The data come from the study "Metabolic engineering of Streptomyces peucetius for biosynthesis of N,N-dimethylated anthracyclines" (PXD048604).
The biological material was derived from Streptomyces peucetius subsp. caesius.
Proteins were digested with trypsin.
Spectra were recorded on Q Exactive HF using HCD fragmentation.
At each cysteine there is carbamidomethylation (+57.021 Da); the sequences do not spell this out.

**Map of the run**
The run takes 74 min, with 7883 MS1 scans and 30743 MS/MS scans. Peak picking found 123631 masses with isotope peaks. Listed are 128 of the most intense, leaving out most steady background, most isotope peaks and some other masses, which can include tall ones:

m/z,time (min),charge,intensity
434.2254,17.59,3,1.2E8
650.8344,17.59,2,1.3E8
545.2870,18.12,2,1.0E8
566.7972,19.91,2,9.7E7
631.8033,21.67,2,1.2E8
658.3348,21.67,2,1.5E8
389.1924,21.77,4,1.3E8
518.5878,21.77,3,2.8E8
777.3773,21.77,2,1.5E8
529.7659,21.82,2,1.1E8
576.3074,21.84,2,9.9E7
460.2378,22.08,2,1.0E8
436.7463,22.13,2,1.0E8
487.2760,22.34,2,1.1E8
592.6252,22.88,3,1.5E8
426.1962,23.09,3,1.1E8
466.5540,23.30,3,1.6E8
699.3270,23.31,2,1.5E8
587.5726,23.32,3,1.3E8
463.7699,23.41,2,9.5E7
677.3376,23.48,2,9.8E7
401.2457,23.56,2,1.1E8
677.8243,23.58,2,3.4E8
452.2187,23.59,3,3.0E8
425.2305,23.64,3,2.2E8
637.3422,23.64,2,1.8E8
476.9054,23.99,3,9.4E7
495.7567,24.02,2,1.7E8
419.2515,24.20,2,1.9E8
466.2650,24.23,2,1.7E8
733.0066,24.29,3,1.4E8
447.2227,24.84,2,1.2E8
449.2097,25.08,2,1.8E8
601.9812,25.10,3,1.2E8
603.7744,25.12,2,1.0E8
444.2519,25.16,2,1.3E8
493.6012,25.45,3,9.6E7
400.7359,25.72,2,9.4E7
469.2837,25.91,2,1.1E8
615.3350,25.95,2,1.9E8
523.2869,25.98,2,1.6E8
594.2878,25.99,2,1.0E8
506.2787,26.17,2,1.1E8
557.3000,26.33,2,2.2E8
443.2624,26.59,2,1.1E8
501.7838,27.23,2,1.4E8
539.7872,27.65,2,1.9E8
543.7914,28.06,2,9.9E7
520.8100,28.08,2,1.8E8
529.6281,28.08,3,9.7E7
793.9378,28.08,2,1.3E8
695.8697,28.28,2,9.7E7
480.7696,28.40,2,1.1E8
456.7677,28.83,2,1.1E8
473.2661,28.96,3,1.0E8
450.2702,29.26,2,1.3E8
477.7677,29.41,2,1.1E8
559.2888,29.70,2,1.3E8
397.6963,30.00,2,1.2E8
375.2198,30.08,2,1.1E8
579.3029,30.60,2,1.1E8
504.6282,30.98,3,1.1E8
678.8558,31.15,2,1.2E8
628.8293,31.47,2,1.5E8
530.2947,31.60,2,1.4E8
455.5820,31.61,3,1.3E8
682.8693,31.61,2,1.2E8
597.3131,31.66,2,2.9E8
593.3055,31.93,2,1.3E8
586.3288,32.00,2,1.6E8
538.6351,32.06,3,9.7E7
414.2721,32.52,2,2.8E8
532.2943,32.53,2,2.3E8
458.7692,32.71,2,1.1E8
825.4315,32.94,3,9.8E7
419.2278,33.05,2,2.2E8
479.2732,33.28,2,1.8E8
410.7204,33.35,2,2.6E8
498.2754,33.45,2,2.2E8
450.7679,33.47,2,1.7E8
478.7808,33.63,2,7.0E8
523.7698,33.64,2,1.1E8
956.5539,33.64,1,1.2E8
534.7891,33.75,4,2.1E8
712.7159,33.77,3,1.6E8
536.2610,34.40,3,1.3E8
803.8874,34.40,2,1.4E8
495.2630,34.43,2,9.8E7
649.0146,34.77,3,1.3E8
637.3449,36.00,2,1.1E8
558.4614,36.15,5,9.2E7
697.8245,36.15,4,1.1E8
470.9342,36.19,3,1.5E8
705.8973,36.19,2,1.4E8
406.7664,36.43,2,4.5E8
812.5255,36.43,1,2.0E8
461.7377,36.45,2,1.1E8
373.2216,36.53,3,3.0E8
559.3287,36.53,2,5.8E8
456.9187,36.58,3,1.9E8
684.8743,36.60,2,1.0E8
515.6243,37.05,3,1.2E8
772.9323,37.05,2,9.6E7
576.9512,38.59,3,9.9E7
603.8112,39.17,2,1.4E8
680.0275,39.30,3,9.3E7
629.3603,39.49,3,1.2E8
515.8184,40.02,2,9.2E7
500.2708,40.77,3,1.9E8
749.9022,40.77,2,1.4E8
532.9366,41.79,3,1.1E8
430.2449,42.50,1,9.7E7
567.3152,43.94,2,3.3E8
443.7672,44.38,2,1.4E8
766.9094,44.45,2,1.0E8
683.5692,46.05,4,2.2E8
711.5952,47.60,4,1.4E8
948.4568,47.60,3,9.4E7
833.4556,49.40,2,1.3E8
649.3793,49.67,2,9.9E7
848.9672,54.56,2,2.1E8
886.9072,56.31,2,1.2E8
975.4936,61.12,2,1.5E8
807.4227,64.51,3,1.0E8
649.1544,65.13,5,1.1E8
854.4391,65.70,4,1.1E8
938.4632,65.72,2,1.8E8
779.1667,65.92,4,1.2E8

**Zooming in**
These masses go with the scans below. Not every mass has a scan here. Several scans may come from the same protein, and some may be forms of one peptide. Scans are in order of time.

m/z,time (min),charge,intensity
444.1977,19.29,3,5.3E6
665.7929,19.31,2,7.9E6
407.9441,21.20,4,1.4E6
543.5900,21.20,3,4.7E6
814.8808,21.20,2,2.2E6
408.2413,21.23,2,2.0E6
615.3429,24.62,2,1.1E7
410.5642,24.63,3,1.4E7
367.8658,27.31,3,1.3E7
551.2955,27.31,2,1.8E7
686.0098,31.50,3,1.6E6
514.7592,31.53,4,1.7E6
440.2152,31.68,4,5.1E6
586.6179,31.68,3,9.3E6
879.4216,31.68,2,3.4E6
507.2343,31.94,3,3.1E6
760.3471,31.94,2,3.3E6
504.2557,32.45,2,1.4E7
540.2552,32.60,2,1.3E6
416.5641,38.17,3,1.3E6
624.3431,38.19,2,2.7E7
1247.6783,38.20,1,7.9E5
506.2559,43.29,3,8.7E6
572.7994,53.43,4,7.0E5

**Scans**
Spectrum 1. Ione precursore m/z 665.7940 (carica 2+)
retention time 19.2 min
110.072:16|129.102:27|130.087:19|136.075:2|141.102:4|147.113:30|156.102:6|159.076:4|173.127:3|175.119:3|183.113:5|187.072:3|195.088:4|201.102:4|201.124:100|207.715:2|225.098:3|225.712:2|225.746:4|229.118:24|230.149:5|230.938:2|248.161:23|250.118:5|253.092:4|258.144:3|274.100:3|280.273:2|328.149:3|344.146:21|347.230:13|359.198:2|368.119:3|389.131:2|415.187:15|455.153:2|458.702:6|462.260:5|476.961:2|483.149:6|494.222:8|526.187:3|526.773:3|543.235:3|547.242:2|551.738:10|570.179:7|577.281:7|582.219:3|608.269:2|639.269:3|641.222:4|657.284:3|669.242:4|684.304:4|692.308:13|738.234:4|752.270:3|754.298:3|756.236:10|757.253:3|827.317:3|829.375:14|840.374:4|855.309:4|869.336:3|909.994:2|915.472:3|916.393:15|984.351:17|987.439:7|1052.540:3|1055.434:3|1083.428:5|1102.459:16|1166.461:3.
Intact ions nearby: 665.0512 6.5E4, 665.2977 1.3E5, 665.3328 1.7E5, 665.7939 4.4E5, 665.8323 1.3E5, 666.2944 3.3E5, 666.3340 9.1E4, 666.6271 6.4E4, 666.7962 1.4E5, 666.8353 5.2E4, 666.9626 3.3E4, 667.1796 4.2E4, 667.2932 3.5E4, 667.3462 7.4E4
Interpreted peaks:
| m/z | ion |
|---|---|
| 110.072 | imm(H) |
| 129.102 | y1-H2O |
| 130.087 | y1-NH3 |
| 147.113 | y1 |
| 159.076 | int AS |
| 187.072 | int DA |
| 201.124 | a2 |
| 225.098 | int SH |
| 229.118 | b2 |
| 230.149 | y2-H2O |
| 248.161 | y2 |
| 253.092 | int HD |
| 344.146 | b3 |
| 347.230 | y3 |
| 368.119 | int HDD |
| 415.187 | b4 |
| 455.153 | int SHDD |
| 458.702 | y8++ |
| 462.260 | y4 |
| 483.149 | int HDDD |
| 494.222 | y9++ |
| 551.738 | y10++ |
| 577.281 | y5 |
| 608.269 | y11++ |
| 639.269 | b6 |
| 657.284 | precursor-NH3++ |
| 692.308 | y6 |
| 754.298 | b7 |
| 829.375 | y7 |
| 869.336 | b8 |
| 916.393 | y8 |
| 984.351 | b9 |
| 987.439 | y9 |
| 1055.434 | a10 |
| 1083.428 | b10 |
| 1102.459 | y10 |
| 1166.461 | b11-H2O |
Proposed sequence: DIDASHDDDVTK
Confidence in the match: confident

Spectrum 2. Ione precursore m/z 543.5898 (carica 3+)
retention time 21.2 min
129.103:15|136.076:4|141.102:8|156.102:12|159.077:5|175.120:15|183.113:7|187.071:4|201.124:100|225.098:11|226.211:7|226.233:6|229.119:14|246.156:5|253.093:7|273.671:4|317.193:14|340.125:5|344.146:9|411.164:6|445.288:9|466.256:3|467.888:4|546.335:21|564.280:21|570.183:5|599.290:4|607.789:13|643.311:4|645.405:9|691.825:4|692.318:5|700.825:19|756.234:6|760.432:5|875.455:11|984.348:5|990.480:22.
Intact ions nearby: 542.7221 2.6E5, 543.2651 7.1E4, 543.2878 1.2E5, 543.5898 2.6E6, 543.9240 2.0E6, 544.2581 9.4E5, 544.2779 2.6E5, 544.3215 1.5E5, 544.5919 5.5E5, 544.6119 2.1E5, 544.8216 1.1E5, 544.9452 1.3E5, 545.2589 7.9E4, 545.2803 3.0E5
Compared with scan 1, the neutral mass is about 298.17 Da heavier. The peaks in common include that scan's b2, b3 and b9. Shifted by that mass: scan 1's y1 to 445.288 (y4 here), y2 to 546.335 (y5 here), y3 to 645.405 (y6 here), y4 to 760.432 (y7 here), y5 to 875.455 (y8 here).
Interpreted peaks:
| m/z | ion |
|---|---|
| 159.077 | int AS |
| 175.120 | y1 |
| 187.071 | int DA |
| 201.124 | a2 |
| 225.098 | int SH |
| 229.119 | b2 |
| 246.156 | y2 |
| 253.093 | int HD |
| 273.671 | y5++ |
| 317.193 | y3 |
| 340.125 | int SHD |
| 344.146 | b3 |
| 411.164 | int DASH |
| 445.288 | y4 |
| 546.335 | y5 |
| 564.280 | y10++ |
| 607.789 | y11++ |
| 643.311 | y12++ |
| 645.405 | y6 |
| 691.825 | y13-H2O++ |
| 700.825 | y13++ |
| 760.432 | y7 |
| 875.455 | y8 |
| 984.348 | b9 |
| 990.480 | y9 |
Proposed sequence: DIDASHDDDVTKAAR
Confidence in the match: confident

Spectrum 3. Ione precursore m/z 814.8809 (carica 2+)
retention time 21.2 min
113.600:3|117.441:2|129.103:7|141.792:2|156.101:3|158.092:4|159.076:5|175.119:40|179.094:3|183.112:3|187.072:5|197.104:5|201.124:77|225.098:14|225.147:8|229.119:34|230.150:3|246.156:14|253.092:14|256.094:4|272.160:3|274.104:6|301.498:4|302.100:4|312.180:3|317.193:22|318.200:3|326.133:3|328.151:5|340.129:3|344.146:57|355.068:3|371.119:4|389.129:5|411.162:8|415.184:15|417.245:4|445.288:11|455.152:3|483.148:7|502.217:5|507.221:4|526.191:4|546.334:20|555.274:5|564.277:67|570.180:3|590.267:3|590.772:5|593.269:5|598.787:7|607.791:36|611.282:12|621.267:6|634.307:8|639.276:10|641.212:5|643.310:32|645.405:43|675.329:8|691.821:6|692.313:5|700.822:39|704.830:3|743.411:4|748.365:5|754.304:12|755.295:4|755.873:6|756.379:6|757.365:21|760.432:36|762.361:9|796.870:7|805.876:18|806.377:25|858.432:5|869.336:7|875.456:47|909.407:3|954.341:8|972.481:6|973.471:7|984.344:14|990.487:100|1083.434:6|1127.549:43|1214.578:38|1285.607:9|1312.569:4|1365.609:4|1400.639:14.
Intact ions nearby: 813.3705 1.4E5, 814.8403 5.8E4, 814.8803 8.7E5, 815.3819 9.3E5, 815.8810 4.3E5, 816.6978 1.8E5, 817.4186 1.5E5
Same neutral mass as scan 2, at another charge and at about the same time. Recurring here: scan 2's y6, y7, y8, y9, y10++, y11++, y12++ and y13++.
Interpreted peaks:
| m/z | ion |
|---|---|
| 158.092 | y1-NH3 |
| 159.076 | int AS |
| 175.119 | y1 |
| 187.072 | int DA |
| 197.104 | int SH-CO |
| 201.124 | a2 |
| 225.098 | int SH |
| 229.119 | b2 |
| 230.150 | int TK |
| 246.156 | y2 |
| 253.092 | int HD |
| 256.094 | int DAS-H2O |
| 274.104 | int DAS |
| 317.193 | y3 |
| 326.133 | b3-H2O |
| 344.146 | b3 |
| 411.162 | int DASH |
| 415.184 | b4 |
| 445.288 | y4 |
| 455.152 | int SHDD |
| 483.148 | int HDDD |
| 502.217 | b5 |
| 546.334 | y5 |
| 555.274 | y10-H2O++ |
| 564.277 | y10++ |
| 598.787 | y11-H2O++ |
| 607.791 | y11++ |
| 611.282 | a6 |
| 621.267 | b6-H2O |
| 634.307 | y12-H2O++ |
| 639.276 | b6 |
| 643.310 | y12++ |
| 645.405 | y6 |
| 691.821 | y13-H2O++ |
| 692.313 | b13++ |
| 700.822 | y13++ |
| 743.411 | y7-NH3 |
| 748.365 | y14-H2O++ |
| 754.304 | b7 |
| 757.365 | y14++ |
| 760.432 | y7 |
| 805.876 | precursor-H2O++ |
| 806.377 | precursor-NH3++ |
| 858.432 | y8-NH3 |
| 869.336 | b8 |
| 875.456 | y8 |
| 972.481 | y9-H2O |
| 973.471 | y9-NH3 |
| 984.344 | b9 |
| 990.487 | y9 |
| 1083.434 | b10 |
| 1127.549 | y10 |
| 1214.578 | y11 |
| 1285.607 | y12 |
| 1312.569 | b12 |
| 1365.609 | b13-H2O |
| 1400.639 | y13 |
Proposed sequence: DIDASHDDDVTKAAR
Confidence in the match: confident

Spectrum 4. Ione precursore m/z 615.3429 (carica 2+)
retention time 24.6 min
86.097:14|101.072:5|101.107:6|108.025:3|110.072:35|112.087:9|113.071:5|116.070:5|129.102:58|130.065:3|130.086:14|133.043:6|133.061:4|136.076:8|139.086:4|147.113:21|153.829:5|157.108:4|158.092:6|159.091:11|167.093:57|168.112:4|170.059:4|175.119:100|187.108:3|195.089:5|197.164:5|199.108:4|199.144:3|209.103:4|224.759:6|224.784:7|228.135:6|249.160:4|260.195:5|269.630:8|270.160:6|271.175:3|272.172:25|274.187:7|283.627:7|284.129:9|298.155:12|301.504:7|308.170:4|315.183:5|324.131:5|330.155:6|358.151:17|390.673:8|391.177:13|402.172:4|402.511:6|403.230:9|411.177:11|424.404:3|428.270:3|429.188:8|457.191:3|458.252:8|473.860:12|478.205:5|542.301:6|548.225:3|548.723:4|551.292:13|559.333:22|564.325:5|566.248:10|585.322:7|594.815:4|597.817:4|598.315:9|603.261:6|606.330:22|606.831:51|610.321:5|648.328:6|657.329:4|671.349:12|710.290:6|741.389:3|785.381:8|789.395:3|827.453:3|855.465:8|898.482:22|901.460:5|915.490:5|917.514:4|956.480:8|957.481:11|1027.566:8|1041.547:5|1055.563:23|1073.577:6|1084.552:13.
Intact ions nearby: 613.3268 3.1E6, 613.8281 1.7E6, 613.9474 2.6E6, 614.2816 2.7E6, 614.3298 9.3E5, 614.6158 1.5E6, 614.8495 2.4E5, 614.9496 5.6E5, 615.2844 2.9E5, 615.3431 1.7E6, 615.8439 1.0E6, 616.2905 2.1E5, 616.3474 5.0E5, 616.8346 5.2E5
Interpreted peaks:
| m/z | ion |
|---|---|
| 86.097 | imm(L/I) |
| 101.072 | imm(Q) |
| 101.107 | a1 |
| 112.087 | imm(R-NH3) |
| 157.108 | y1-H2O |
| 158.092 | y1-NH3 |
| 159.091 | imm(W) |
| 175.119 | y1 |
| 298.155 | b2-NH3 |
| 315.183 | b2 |
| 403.230 | y3 |
| 428.270 | b3 |
| 458.252 | y7++ |
| 542.301 | y4-NH3 |
| 551.292 | y8++ |
| 559.333 | y4 |
| 606.330 | precursor-H2O++ |
| 606.831 | precursor-NH3++ |
| 657.329 | y5-NH3 |
| 671.349 | b5 |
| 785.381 | y6-NH3 |
| 827.453 | b6 |
| 898.482 | y7-NH3 |
| 915.490 | y7 |
| 1027.566 | a8 |
| 1055.563 | b8 |
| 1084.552 | y8-NH3 |
Proposed sequence: KWLQDRVER
Confidence in the match: confident

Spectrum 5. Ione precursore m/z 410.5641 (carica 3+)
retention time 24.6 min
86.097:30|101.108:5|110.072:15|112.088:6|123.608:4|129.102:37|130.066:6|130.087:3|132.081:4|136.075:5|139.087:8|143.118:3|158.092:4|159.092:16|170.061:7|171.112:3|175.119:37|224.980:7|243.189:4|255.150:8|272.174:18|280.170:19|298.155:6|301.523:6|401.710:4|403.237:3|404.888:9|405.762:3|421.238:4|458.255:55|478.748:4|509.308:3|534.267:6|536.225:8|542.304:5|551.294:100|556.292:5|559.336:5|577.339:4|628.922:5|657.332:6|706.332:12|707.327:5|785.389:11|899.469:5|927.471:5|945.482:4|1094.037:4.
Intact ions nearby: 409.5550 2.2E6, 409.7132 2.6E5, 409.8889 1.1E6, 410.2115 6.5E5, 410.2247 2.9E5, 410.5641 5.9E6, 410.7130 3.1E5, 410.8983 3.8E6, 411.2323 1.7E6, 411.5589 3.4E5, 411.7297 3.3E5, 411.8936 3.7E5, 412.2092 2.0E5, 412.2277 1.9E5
Same neutral mass as scan 4, at another charge and at about the same time. The peaks in common include that scan's y1, y3, y4, y7++ and y8++.
Interpreted peaks:
| m/z | ion |
|---|---|
| 86.097 | imm(L/I) |
| 101.108 | a1 |
| 112.088 | imm(R-NH3) |
| 158.092 | b2++ |
| 159.092 | imm(W) |
| 175.119 | y1 |
| 280.170 | y4++ |
| 298.155 | b2-NH3 |
| 401.710 | y6++ |
| 403.237 | y3 |
| 404.888 | precursor-NH3+++ |
| 458.255 | y7++ |
| 542.304 | y4-NH3 |
| 551.294 | y8++ |
| 559.336 | y4 |
| 657.332 | y5-NH3 |
| 785.389 | y6-NH3 |
Proposed sequence: KWLQDRVER
Confidence in the match: confident

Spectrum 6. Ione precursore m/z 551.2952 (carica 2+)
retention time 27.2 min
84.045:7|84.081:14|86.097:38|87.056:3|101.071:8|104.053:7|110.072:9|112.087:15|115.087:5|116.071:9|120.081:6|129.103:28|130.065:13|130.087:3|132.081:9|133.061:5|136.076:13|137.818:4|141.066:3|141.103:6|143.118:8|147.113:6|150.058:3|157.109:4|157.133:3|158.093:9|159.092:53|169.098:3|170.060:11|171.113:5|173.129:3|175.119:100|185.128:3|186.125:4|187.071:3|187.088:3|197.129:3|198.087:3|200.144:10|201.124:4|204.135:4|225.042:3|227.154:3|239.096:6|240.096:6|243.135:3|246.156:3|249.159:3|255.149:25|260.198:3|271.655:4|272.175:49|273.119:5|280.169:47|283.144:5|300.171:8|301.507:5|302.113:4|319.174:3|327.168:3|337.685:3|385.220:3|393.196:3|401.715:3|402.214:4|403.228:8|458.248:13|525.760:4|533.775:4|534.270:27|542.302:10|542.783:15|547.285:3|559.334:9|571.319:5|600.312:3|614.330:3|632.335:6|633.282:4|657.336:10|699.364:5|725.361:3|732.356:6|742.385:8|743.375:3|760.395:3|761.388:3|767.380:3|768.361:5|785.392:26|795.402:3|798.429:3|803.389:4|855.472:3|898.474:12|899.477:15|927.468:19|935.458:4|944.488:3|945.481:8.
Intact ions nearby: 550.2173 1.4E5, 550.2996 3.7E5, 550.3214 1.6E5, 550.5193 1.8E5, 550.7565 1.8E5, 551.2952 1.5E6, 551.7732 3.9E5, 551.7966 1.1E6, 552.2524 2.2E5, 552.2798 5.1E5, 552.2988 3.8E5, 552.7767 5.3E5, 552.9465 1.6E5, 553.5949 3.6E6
Against scan 5, this peptide measures about 128.09 Da lighter. The peaks in common include that scan's y1, y3, y4, y4++, y6++ and y7++.
Interpreted peaks:
| m/z | ion |
|---|---|
| 84.045 | imm(E-H2O) |
| 86.097 | imm(L/I) |
| 101.071 | imm(Q) |
| 112.087 | imm(R-NH3) |
| 157.109 | y1-H2O |
| 158.093 | y1-NH3 |
| 159.092 | imm(W) |
| 175.119 | y1 |
| 271.655 | y4-NH3++ |
| 272.175 | a2 |
| 280.169 | y4++ |
| 300.171 | b2 |
| 337.685 | y5++ |
| 385.220 | y3-H2O |
| 393.196 | y6-NH3++ |
| 401.715 | y6++ |
| 403.228 | y3 |
| 458.248 | y7++ |
| 542.302 | y4-NH3 |
| 542.783 | precursor-NH3++ |
| 559.334 | y4 |
| 657.336 | y5-NH3 |
| 699.364 | b5 |
| 785.392 | y6-NH3 |
| 798.429 | b6 |
| 898.474 | y7-NH3 |
| 899.477 | a7 |
| 927.468 | b7 |
Proposed sequence: WLQDRVER
Confidence in the match: confident

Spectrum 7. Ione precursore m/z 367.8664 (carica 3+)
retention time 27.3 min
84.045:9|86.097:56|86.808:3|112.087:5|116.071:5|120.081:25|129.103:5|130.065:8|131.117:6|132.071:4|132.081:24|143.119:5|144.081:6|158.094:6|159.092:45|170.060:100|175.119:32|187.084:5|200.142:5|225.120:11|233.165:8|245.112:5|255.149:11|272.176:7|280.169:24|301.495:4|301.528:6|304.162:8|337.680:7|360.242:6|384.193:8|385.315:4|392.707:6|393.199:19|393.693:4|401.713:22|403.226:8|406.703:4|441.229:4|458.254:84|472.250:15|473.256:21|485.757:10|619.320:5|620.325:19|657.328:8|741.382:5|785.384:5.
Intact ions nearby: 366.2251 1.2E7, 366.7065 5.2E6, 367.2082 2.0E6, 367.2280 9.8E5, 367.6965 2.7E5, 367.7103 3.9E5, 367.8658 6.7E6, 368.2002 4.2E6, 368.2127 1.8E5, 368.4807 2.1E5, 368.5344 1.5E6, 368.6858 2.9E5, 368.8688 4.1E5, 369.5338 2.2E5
The same neutral mass as scan 6, at another charge and at about the same time. Shared peaks include that scan's y1, y3, y4++, y5++, y6++ and y7++.
Interpreted peaks:
| m/z | ion |
|---|---|
| 84.045 | imm(E-H2O) |
| 86.097 | imm(L/I) |
| 112.087 | imm(R-NH3) |
| 158.094 | y1-NH3 |
| 159.092 | imm(W) |
| 175.119 | y1 |
| 272.176 | a2 |
| 280.169 | y4++ |
| 304.162 | y2 |
| 337.680 | y5++ |
| 392.707 | y6-H2O++ |
| 393.199 | y6-NH3++ |
| 401.713 | y6++ |
| 403.226 | y3 |
| 458.254 | y7++ |
| 657.328 | y5-NH3 |
| 785.384 | y6-NH3 |
Proposed sequence: WLQDRVER
Confidence in the match: confident

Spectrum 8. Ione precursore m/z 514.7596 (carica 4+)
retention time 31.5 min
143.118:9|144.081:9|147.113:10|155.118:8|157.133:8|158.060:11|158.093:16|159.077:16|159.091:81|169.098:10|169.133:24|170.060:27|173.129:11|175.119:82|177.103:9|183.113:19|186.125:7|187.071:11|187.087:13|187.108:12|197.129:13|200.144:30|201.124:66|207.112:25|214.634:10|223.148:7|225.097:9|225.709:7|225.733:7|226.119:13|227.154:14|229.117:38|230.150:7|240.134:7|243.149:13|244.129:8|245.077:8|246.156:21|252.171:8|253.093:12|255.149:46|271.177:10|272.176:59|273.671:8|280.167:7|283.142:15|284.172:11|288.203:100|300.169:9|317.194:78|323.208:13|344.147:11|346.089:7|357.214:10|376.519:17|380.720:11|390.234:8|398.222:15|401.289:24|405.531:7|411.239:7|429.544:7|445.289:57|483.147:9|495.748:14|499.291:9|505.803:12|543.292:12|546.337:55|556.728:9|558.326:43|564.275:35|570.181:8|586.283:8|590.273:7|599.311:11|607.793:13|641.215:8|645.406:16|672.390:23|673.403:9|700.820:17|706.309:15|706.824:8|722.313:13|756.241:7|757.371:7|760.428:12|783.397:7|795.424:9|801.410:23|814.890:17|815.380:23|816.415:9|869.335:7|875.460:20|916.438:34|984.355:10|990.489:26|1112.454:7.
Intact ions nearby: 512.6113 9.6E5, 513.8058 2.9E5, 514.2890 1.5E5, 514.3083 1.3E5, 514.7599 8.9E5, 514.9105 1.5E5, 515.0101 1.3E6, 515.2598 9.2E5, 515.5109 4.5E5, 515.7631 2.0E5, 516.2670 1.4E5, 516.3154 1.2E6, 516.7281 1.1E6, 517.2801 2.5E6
Against scan 2, the neutral mass is about 427.26 Da heavier. Shared peaks include that scan's y5++, y6, y7, y8, y9, y10++, y11++ and y13++.
Interpreted peaks:
| m/z | ion |
|---|---|
| 158.093 | y1-NH3 |
| 159.077 | int AS |
| 159.091 | imm(W) |
| 173.129 | int VT-CO |
| 175.119 | y1 |
| 183.113 | int VT-H2O |
| 187.071 | int DA |
| 201.124 | int VT |
| 214.634 | b3++ |
| 223.148 | y4++ |
| 225.097 | int SH |
| 229.117 | int DI |
| 230.150 | int TK |
| 244.129 | int KD |
| 246.156 | y2 |
| 253.093 | int HD |
| 271.177 | int KAA |
| 272.176 | a2 |
| 273.671 | y5++ |
| 300.169 | b2 |
| 317.194 | y3 |
| 323.208 | y6++ |
| 344.147 | int DID |
| 346.089 | int DDD |
| 357.214 | int LKD |
| 376.519 | y10+++ |
| 380.720 | y7++ |
| 405.531 | y11+++ |
| 411.239 | b3-NH3 |
| 445.289 | y4 |
| 483.147 | int HDDD |
| 495.748 | y9++ |
| 543.292 | b4 |
| 546.337 | y5 |
| 564.275 | y10++ |
| 586.283 | y16+++ |
| 607.793 | y11++ |
| 645.406 | y6 |
| 700.820 | y13++ |
| 706.309 | b12++ |
| 757.371 | y14++ |
| 760.428 | y7 |
| 814.890 | y15++ |
| 875.460 | y8 |
| 990.489 | y9 |
Proposed sequence: WLKDIDASHDDDVTKAAR
Confidence in the match: confident

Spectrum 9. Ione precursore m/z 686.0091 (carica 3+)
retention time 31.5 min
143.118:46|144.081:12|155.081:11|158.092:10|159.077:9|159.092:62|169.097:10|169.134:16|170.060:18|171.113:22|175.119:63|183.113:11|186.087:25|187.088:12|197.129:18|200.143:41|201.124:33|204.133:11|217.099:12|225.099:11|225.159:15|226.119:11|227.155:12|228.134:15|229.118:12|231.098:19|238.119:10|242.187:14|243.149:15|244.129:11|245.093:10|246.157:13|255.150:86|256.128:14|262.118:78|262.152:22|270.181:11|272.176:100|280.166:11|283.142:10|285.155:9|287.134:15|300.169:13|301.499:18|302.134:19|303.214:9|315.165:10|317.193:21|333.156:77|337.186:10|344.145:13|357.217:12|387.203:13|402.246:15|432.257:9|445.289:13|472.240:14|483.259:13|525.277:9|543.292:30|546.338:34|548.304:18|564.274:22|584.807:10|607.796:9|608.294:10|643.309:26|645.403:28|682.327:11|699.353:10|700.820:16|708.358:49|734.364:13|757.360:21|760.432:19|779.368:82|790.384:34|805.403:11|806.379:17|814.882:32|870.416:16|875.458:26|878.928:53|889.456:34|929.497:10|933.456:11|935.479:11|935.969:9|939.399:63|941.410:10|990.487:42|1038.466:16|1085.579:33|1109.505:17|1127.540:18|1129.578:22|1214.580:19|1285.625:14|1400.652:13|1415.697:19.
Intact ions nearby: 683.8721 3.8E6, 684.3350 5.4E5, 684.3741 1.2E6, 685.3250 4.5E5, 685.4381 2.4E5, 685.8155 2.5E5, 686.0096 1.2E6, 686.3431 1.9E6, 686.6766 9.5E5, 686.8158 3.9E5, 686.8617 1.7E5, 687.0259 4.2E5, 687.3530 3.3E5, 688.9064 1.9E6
Same neutral mass as scan 8, in a different charge state and at about the same time. Shared peaks include that scan's y7, y8, y9, y10++, y11++, y13++, y14++ and y15++.
Interpreted peaks:
| m/z | ion |
|---|---|
| 158.092 | y1-NH3 |
| 159.092 | imm(W) |
| 175.119 | y1 |
| 246.157 | y2 |
| 272.176 | a2 |
| 300.169 | b2 |
| 317.193 | y3 |
| 344.145 | int DID |
| 357.217 | int LKD |
| 445.289 | y4 |
| 472.240 | int KDID |
| 525.277 | b4-H2O |
| 543.292 | b4 |
| 546.338 | y5 |
| 564.274 | y10++ |
| 607.796 | y11++ |
| 608.294 | y11++ isotope |
| 643.309 | y12++ |
| 645.403 | y6 |
| 700.820 | y13++ |
| 757.360 | y14++ |
| 760.432 | y7 |
| 806.379 | b14++ |
| 814.882 | y15++ |
| 870.416 | b15++ |
| 875.458 | y8 |
| 878.928 | y16++ |
| 935.479 | y17++ |
| 990.487 | y9 |
| 1127.540 | y10 |
| 1214.580 | y11 |
| 1285.625 | y12 |
| 1400.652 | y13 |
Proposed sequence: WLKDIDASHDDDVTKAAR
Confidence in the match: confident

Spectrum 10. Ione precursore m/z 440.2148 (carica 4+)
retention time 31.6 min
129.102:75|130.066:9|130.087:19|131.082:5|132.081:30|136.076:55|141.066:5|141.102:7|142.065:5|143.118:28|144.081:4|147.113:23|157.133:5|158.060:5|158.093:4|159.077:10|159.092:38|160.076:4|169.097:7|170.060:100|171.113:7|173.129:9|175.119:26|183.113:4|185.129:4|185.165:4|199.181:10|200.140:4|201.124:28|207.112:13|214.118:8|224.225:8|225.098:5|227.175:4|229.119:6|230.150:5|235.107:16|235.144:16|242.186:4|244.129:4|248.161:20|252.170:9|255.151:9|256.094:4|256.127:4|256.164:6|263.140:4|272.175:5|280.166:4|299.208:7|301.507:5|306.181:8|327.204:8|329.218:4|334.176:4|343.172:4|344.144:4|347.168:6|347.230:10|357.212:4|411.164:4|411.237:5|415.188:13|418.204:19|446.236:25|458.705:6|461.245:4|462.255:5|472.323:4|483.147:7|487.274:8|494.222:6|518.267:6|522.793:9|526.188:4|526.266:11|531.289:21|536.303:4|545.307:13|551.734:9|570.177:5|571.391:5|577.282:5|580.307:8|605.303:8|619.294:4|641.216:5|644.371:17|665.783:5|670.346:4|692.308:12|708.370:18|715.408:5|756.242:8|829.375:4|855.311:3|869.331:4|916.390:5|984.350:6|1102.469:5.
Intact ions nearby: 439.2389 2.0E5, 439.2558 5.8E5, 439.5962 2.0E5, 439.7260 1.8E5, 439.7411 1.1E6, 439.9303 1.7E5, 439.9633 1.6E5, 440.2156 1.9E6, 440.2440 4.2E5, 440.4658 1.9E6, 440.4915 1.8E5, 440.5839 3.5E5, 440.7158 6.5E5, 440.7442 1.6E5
Against scan 9, the neutral mass is about 298.18 Da lighter. Moved by the same mass: scan 9's y4 to 147.113 (y1 here), y5 to 248.161 (y2 here), y6 to 347.230 (y3 here), y7 to 462.255 (y4 here), y8 to 577.282 (y5 here).
Interpreted peaks:
| m/z | ion |
|---|---|
| 129.102 | y1-H2O |
| 130.087 | y1-NH3 |
| 147.113 | y1 |
| 159.092 | imm(W) |
| 230.150 | y2-H2O |
| 248.161 | y2 |
| 263.140 | b4-H2O++ |
| 272.175 | a2 |
| 329.218 | y3-H2O |
| 344.144 | int DID |
| 347.230 | y3 |
| 357.212 | int LKD |
| 411.164 | int DASH |
| 411.237 | b3-NH3 |
| 415.188 | y7++ |
| 458.705 | y8++ |
| 462.255 | y4 |
| 483.147 | int HDDD |
| 494.222 | y9++ |
| 526.266 | b4-NH3 |
| 551.734 | y10++ |
| 577.282 | y5 |
| 665.783 | y12++ |
| 692.308 | y6 |
| 829.375 | y7 |
| 916.390 | y8 |
| 1102.469 | y10 |
Proposed sequence: WLKDIDASHDDDVTK
Confidence in the match: confident

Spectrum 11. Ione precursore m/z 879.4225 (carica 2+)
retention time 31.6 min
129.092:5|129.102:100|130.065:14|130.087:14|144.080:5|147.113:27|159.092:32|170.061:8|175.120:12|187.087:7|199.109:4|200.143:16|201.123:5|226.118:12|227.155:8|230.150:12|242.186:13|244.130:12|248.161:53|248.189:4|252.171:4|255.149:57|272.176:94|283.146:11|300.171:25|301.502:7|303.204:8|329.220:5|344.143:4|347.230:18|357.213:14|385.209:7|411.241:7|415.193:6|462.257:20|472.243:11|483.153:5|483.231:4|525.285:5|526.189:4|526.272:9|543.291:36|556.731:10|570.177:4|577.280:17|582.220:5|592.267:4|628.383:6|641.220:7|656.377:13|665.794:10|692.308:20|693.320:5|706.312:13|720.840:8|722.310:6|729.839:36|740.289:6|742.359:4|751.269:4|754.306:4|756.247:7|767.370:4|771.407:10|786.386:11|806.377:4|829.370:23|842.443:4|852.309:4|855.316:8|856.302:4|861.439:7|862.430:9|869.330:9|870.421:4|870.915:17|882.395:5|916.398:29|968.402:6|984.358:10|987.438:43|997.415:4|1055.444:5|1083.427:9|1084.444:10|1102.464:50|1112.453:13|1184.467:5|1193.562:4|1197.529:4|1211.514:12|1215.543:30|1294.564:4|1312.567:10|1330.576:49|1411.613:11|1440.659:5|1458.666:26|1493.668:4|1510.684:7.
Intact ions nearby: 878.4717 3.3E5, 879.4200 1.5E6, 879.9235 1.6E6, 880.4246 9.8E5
The same neutral mass as scan 10, at another charge and at about the same time. Recurring here: scan 10's y4, y5, y6, y7, y7++, y8, y10 and y12++.
Interpreted peaks:
| m/z | ion |
|---|---|
| 129.102 | y1-H2O |
| 130.087 | y1-NH3 |
| 147.113 | y1 |
| 159.092 | imm(W) |
| 201.123 | int VT |
| 230.150 | y2-H2O |
| 242.186 | int LK |
| 244.130 | int KD |
| 248.161 | y2 |
| 272.176 | a2 |
| 300.171 | b2 |
| 329.220 | y3-H2O |
| 344.143 | int DID |
| 347.230 | y3 |
| 357.213 | int LKD |
| 411.241 | b3-NH3 |
| 415.193 | y7++ |
| 462.257 | y4 |
| 472.243 | int KDID |
| 525.285 | b4-H2O |
| 526.272 | b4-NH3 |
| 543.291 | b4 |
| 577.280 | y5 |
| 628.383 | a5 |
| 656.377 | b5 |
| 665.794 | y12++ |
| 692.308 | y6 |
| 706.312 | b12++ |
| 720.840 | y13-H2O++ |
| 729.839 | y13++ |
| 771.407 | b6 |
| 786.386 | y14++ |
| 806.377 | b14++ |
| 829.370 | y7 |
| 842.443 | b7 |
| 870.421 | precursor-H2O++ |
| 870.915 | precursor-NH3++ |
| 916.398 | y8 |
| 987.438 | y9 |
| 1084.444 | y10-H2O |
| 1102.464 | y10 |
| 1197.529 | y11-H2O |
| 1215.543 | y11 |
| 1312.567 | y12-H2O |
| 1330.576 | y12 |
| 1411.613 | b12 |
| 1440.659 | y13-H2O |
| 1458.666 | y13 |
| 1493.668 | b13-NH3 |
| 1510.684 | b13 |
Proposed sequence: WLKDIDASHDDDVTK
Confidence in the match: confident

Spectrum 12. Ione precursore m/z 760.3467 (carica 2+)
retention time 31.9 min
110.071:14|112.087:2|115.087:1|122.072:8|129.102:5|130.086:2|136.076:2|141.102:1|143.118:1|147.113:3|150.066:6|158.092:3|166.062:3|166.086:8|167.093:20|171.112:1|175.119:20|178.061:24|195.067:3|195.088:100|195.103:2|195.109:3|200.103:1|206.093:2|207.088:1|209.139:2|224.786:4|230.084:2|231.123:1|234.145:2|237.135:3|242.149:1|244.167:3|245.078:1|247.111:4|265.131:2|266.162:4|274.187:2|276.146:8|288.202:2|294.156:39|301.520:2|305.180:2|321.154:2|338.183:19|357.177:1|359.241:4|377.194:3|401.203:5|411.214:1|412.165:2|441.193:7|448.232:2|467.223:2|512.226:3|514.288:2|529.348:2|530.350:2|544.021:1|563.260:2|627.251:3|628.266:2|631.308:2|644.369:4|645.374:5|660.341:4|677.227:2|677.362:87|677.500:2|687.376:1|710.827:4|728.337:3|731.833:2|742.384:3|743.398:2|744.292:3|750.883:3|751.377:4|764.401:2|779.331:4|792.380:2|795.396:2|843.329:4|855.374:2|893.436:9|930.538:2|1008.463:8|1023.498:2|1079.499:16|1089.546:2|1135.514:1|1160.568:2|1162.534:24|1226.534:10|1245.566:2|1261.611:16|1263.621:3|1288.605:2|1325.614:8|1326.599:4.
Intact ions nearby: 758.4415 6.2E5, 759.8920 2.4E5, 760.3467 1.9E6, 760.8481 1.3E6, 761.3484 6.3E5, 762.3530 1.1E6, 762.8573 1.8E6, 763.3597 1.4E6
Interpreted peaks:
| m/z | ion |
|---|---|
| 110.071 | imm(H) |
| 112.087 | imm(R-NH3) |
| 136.076 | imm(Y) |
| 158.092 | y1-NH3 |
| 167.093 | a2 |
| 175.119 | y1 |
| 195.088 | b2 |
| 209.139 | int HV-CO |
| 237.135 | int HV |
| 247.111 | int VM[Oxidation] |
| 266.162 | a3 |
| 276.146 | b3-H2O |
| 294.156 | b3 |
| 321.154 | y2-NH3 |
| 338.183 | y2 |
| 377.194 | b4-CH4SO |
| 441.193 | b4 |
| 448.232 | b5-CH4SO |
| 467.223 | y3 |
| 512.226 | b5 |
| 563.260 | b6-CH4SO |
| 627.251 | b6 |
| 660.341 | y5-NH3 |
| 677.362 | y5 |
| 731.833 | y12++ |
| 779.331 | b8-CH4SO |
| 792.380 | y6 |
| 843.329 | b8 |
| 893.436 | y7 |
| 1008.463 | y8 |
| 1079.499 | y9 |
| 1162.534 | y10-CH4SO |
| 1226.534 | y10 |
| 1261.611 | y11-CH4SO |
| 1325.614 | y11 |
Proposed sequence: GHVM[Oxidation]ADTDPLEYR
Confidence in the match: confident

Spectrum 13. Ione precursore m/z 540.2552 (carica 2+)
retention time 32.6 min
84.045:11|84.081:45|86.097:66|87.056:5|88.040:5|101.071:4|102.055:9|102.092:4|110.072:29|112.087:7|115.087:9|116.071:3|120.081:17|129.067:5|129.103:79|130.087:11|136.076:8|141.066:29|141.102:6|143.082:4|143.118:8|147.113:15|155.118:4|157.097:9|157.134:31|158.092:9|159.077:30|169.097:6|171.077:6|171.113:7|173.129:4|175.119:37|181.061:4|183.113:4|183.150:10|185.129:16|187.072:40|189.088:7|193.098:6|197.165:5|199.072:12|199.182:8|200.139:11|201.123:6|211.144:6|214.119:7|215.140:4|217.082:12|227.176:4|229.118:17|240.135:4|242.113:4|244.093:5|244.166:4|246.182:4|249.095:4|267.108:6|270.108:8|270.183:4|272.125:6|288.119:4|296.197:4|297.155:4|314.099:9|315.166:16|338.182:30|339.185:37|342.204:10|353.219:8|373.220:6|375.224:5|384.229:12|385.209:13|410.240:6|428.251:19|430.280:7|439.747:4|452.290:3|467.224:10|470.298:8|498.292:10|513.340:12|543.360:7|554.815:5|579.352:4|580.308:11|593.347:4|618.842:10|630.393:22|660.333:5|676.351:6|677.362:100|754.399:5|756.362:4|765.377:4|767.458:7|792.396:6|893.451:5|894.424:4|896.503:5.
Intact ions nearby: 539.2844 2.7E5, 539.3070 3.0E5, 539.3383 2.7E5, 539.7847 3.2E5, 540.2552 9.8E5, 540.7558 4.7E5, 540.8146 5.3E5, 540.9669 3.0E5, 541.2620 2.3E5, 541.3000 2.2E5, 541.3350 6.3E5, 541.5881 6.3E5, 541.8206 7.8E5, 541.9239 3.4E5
Compared with scan 12, the neutral mass is about 440.18 Da lighter. Shared peaks include scan 12's y1, y2, y3, y5 and y6. Shifted by that mass: scan 12's b6 to 187.072 (b2 here).
Interpreted peaks:
| m/z | ion |
|---|---|
| 84.045 | imm(E-H2O) |
| 86.097 | imm(L/I) |
| 88.040 | imm(D) |
| 102.055 | imm(E) |
| 112.087 | imm(R-NH3) |
| 136.076 | imm(Y) |
| 158.092 | y1-NH3 |
| 159.077 | a2 |
| 175.119 | y1 |
| 187.072 | b2 |
| 270.108 | b3-H2O |
| 288.119 | b3 |
| 338.182 | y2 |
| 339.185 | y5++ |
| 467.224 | y3 |
| 580.308 | y4 |
| 660.333 | y5-NH3 |
| 677.362 | y5 |
| 792.396 | y6 |
Proposed sequence: ADTDPLEYR
Confidence in the match: confident

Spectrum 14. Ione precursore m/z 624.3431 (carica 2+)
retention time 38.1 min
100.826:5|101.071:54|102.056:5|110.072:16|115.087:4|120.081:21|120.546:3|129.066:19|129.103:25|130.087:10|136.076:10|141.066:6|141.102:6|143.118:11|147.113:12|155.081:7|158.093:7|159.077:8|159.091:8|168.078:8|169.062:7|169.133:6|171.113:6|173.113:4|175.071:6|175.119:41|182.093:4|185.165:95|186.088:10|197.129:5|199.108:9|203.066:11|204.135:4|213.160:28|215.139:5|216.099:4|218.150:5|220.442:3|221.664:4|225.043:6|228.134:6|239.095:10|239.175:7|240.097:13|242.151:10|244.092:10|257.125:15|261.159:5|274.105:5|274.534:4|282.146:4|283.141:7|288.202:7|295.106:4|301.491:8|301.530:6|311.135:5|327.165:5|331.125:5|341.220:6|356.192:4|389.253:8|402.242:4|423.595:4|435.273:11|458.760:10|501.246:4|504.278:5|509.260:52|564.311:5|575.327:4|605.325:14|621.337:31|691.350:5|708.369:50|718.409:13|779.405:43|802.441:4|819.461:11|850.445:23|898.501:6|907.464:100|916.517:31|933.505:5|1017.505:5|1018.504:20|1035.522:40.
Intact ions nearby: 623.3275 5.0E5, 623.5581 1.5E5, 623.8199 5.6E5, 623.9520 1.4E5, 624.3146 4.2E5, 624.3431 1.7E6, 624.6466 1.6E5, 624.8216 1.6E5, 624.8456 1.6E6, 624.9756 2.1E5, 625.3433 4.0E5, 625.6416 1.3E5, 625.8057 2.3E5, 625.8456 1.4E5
Interpreted peaks:
| m/z | ion |
|---|---|
| 101.071 | imm(Q) |
| 102.056 | imm(E) |
| 120.081 | imm(F) |
| 129.066 | int GA |
| 141.066 | int AS-H2O |
| 158.093 | y1-NH3 |
| 159.077 | int AS |
| 175.119 | y1 |
| 185.165 | a2 |
| 186.088 | int QG |
| 213.160 | b2 |
| 216.099 | int ASG |
| 242.151 | int IQ |
| 257.125 | int QGA |
| 261.159 | int FL |
| 274.105 | int SGE |
| 288.202 | y2 |
| 341.220 | b3 |
| 435.273 | y3 |
| 509.260 | y10-H2O++ |
| 564.311 | y4 |
| 621.337 | y5 |
| 708.369 | y6 |
| 779.405 | y7 |
| 850.445 | y8 |
| 907.464 | y9 |
| 1017.505 | y10-H2O |
| 1018.504 | y10-NH3 |
| 1035.522 | y10 |
Proposed sequence: VIQGAASGEFLR
Confidence in the match: confident

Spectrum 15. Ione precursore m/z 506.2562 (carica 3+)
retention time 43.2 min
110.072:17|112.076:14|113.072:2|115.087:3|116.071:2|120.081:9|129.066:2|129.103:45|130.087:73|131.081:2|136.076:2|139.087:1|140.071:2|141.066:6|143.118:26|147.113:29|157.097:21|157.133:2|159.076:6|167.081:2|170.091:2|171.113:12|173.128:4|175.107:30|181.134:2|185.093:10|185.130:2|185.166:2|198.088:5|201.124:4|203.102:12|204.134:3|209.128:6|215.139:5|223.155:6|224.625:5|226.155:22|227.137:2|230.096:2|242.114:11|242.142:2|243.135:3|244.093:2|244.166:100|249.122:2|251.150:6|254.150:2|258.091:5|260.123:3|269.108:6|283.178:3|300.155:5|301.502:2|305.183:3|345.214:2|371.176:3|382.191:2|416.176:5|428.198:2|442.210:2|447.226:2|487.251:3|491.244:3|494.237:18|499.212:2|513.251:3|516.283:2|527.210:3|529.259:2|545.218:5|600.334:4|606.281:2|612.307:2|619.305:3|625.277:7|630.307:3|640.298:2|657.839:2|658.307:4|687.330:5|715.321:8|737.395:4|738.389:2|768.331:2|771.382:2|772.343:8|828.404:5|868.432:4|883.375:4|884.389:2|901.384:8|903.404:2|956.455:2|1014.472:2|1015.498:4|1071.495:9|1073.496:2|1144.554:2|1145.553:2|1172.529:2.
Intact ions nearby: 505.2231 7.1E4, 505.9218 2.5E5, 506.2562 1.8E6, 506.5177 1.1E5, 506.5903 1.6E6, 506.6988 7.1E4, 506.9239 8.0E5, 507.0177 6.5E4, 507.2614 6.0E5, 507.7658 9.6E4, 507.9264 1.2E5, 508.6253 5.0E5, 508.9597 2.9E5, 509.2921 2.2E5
Interpreted peaks:
| m/z | ion |
|---|---|
| 110.072 | imm(H) |
| 120.081 | imm(F) |
| 129.103 | y1-H2O |
| 130.087 | y1-NH3 |
| 131.081 | int TG-CO |
| 141.066 | int TG-H2O |
| 143.118 | int GI-CO |
| 147.113 | y1 |
| 159.076 | int TG |
| 171.113 | int GI |
| 175.107 | a2 |
| 185.093 | b2-H2O |
| 203.102 | b2 |
| 215.139 | int IE-CO |
| 223.155 | int HI-CO |
| 226.155 | y2-H2O |
| 227.137 | y2-NH3 |
| 242.114 | b3-H2O |
| 243.135 | int IE |
| 244.093 | int QD |
| 244.166 | y2 |
| 251.150 | int HI |
| 260.123 | b3 |
| 269.108 | int MH |
| 300.155 | int GIE |
| 382.191 | int MHI |
| 416.176 | int FMH |
| 447.226 | int GIEF |
| 487.251 | y4 |
| 494.237 | int HIQD |
| 529.259 | int FMHI |
| 545.218 | int EFMH |
| 600.334 | y5 |
| 737.395 | y6 |
| 868.432 | y7 |
| 1015.498 | y8 |
| 1144.554 | y9 |
| 1145.553 | y9 isotope |
Proposed sequence: TTGIEFMHIQDPK
Confidence in the match: confident

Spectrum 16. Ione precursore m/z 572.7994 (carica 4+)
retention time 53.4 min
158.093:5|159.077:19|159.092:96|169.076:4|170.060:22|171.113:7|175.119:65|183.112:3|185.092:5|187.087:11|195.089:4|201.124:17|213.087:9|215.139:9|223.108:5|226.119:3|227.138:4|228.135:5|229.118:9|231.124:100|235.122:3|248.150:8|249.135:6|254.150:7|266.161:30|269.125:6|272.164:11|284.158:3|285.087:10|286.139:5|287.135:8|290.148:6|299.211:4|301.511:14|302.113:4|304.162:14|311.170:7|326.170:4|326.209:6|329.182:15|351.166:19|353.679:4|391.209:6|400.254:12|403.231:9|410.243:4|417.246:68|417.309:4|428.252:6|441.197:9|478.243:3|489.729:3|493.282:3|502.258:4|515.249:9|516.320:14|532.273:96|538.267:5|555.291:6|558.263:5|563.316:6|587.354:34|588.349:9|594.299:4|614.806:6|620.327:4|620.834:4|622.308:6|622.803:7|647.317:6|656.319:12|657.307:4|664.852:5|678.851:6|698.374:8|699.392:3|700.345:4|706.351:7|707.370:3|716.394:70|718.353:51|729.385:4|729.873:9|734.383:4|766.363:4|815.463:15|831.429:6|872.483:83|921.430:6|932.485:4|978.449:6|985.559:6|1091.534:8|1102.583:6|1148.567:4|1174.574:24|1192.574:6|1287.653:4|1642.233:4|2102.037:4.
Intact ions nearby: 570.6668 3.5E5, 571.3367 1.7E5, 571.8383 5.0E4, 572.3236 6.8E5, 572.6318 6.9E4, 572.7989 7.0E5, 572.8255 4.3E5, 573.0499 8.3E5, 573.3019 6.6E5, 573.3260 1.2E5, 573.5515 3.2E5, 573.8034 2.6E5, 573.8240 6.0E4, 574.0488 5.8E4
Interpreted peaks:
| m/z | ion |
|---|---|
| 158.093 | y1-NH3 |
| 159.092 | imm(W) |
| 175.119 | y1 |
| 248.150 | b2-H2O |
| 249.135 | b2-NH3 |
| 266.161 | b2 |
| 287.135 | y2-NH3 |
| 304.162 | y2 |
| 326.170 | int PDL |
| 351.166 | y5-NH3++ |
| 353.679 | b6++ |
| 417.246 | y3 |
| 441.197 | int PDLD |
| 478.243 | b4 |
| 515.249 | y4-NH3 |
| 532.273 | y4 |
| 620.327 | y10++ |
| 620.834 | y10++ isotope |
| 622.308 | b11++ |
| 678.851 | b12++ |
| 700.345 | y5-H2O |
| 706.351 | b6 |
| 718.353 | y5 |
| 831.429 | y6 |
| 932.485 | y7 |
| 1102.583 | y9 |
Proposed sequence: KHPDLDITEHGLTLWDLER
Confidence in the match: confident
Probable second peptide in the scan: TGLGVEALLDR, 2+, precursor 572.32. Ions: b2 159.077, y2 290.148, b4 329.182, y3 403.231, b5 428.252, y5 587.354, y6 716.394, y7 815.463, y8 872.483

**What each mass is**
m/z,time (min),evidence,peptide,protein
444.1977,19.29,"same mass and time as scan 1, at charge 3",DIDASHDDDVTK,Multifunctional oxoglutarate decarboxylase/oxoglutarate dehydrogenase thiamine pyrophosphate-binding subunit/dihydrolipoyllysine-residue succinyltransferase subunit (A0ABY6IBF5)
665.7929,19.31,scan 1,DIDASHDDDVTK,Multifunctional oxoglutarate decarboxylase/oxoglutarate dehydrogenase thiamine pyrophosphate-binding subunit/dihydrolipoyllysine-residue succinyltransferase subunit (A0ABY6IBF5)
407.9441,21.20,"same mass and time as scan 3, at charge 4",DIDASHDDDVTKAAR,Multifunctional oxoglutarate decarboxylase/oxoglutarate dehydrogenase thiamine pyrophosphate-binding subunit/dihydrolipoyllysine-residue succinyltransferase subunit (A0ABY6IBF5)
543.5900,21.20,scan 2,DIDASHDDDVTKAAR,Multifunctional oxoglutarate decarboxylase/oxoglutarate dehydrogenase thiamine pyrophosphate-binding subunit/dihydrolipoyllysine-residue succinyltransferase subunit (A0ABY6IBF5)
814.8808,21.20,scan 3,DIDASHDDDVTKAAR,Multifunctional oxoglutarate decarboxylase/oxoglutarate dehydrogenase thiamine pyrophosphate-binding subunit/dihydrolipoyllysine-residue succinyltransferase subunit (A0ABY6IBF5)
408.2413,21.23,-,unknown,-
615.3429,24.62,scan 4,KWLQDRVER,Multifunctional oxoglutarate decarboxylase/oxoglutarate dehydrogenase thiamine pyrophosphate-binding subunit/dihydrolipoyllysine-residue succinyltransferase subunit (A0ABY6IBF5)
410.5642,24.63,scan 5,KWLQDRVER,Multifunctional oxoglutarate decarboxylase/oxoglutarate dehydrogenase thiamine pyrophosphate-binding subunit/dihydrolipoyllysine-residue succinyltransferase subunit (A0ABY6IBF5)
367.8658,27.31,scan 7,WLQDRVER,Multifunctional oxoglutarate decarboxylase/oxoglutarate dehydrogenase thiamine pyrophosphate-binding subunit/dihydrolipoyllysine-residue succinyltransferase subunit (A0ABY6IBF5)
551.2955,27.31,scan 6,WLQDRVER,Multifunctional oxoglutarate decarboxylase/oxoglutarate dehydrogenase thiamine pyrophosphate-binding subunit/dihydrolipoyllysine-residue succinyltransferase subunit (A0ABY6IBF5)
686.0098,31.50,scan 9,WLKDIDASHDDDVTKAAR,Multifunctional oxoglutarate decarboxylase/oxoglutarate dehydrogenase thiamine pyrophosphate-binding subunit/dihydrolipoyllysine-residue succinyltransferase subunit (A0ABY6IBF5)
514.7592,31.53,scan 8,WLKDIDASHDDDVTKAAR,Multifunctional oxoglutarate decarboxylase/oxoglutarate dehydrogenase thiamine pyrophosphate-binding subunit/dihydrolipoyllysine-residue succinyltransferase subunit (A0ABY6IBF5)
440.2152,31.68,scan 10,WLKDIDASHDDDVTK,Multifunctional oxoglutarate decarboxylase/oxoglutarate dehydrogenase thiamine pyrophosphate-binding subunit/dihydrolipoyllysine-residue succinyltransferase subunit (A0ABY6IBF5)
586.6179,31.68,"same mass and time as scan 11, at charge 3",WLKDIDASHDDDVTK,Multifunctional oxoglutarate decarboxylase/oxoglutarate dehydrogenase thiamine pyrophosphate-binding subunit/dihydrolipoyllysine-residue succinyltransferase subunit (A0ABY6IBF5)
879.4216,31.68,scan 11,WLKDIDASHDDDVTK,Multifunctional oxoglutarate decarboxylase/oxoglutarate dehydrogenase thiamine pyrophosphate-binding subunit/dihydrolipoyllysine-residue succinyltransferase subunit (A0ABY6IBF5)
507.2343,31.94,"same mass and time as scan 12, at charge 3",GHVM[Oxidation]ADTDPLEYR,Multifunctional oxoglutarate decarboxylase/oxoglutarate dehydrogenase thiamine pyrophosphate-binding subunit/dihydrolipoyllysine-residue succinyltransferase subunit (A0ABY6IBF5)
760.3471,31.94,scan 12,GHVM[Oxidation]ADTDPLEYR,Multifunctional oxoglutarate decarboxylase/oxoglutarate dehydrogenase thiamine pyrophosphate-binding subunit/dihydrolipoyllysine-residue succinyltransferase subunit (A0ABY6IBF5)
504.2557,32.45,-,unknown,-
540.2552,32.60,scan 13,ADTDPLEYR,Multifunctional oxoglutarate decarboxylase/oxoglutarate dehydrogenase thiamine pyrophosphate-binding subunit/dihydrolipoyllysine-residue succinyltransferase subunit (A0ABY6IBF5)
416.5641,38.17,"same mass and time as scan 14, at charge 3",VIQGAASGEFLR,Multifunctional oxoglutarate decarboxylase/oxoglutarate dehydrogenase thiamine pyrophosphate-binding subunit/dihydrolipoyllysine-residue succinyltransferase subunit (A0ABY6IBF5)
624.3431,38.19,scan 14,VIQGAASGEFLR,Multifunctional oxoglutarate decarboxylase/oxoglutarate dehydrogenase thiamine pyrophosphate-binding subunit/dihydrolipoyllysine-residue succinyltransferase subunit (A0ABY6IBF5)
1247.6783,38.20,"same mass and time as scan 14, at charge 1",VIQGAASGEFLR,Multifunctional oxoglutarate decarboxylase/oxoglutarate dehydrogenase thiamine pyrophosphate-binding subunit/dihydrolipoyllysine-residue succinyltransferase subunit (A0ABY6IBF5)
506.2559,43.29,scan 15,TTGIEFMHIQDPK,Multifunctional oxoglutarate decarboxylase/oxoglutarate dehydrogenase thiamine pyrophosphate-binding subunit/dihydrolipoyllysine-residue succinyltransferase subunit (A0ABY6IBF5)
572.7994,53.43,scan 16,KHPDLDITEHGLTLWDLER,Multifunctional oxoglutarate decarboxylase/oxoglutarate dehydrogenase thiamine pyrophosphate-binding subunit/dihydrolipoyllysine-residue succinyltransferase subunit (A0ABY6IBF5)

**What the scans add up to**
- Scans 1, 2, 3, 4, 5, 6, 7, 8, 9, 10, 11, 12, 13, 14, 15 and 16: 11 peptides of Multifunctional oxoglutarate decarboxylase/oxoglutarate dehydrogenase thiamine pyrophosphate-binding subunit/dihydrolipoyllysine-residue succinyltransferase subunit (OGH68_24680, A0ABY6IBF5). These scans cover residues 358-369, 398-415, 427-439, 442-460, 489-501 and 504-512 of its 1261 residues.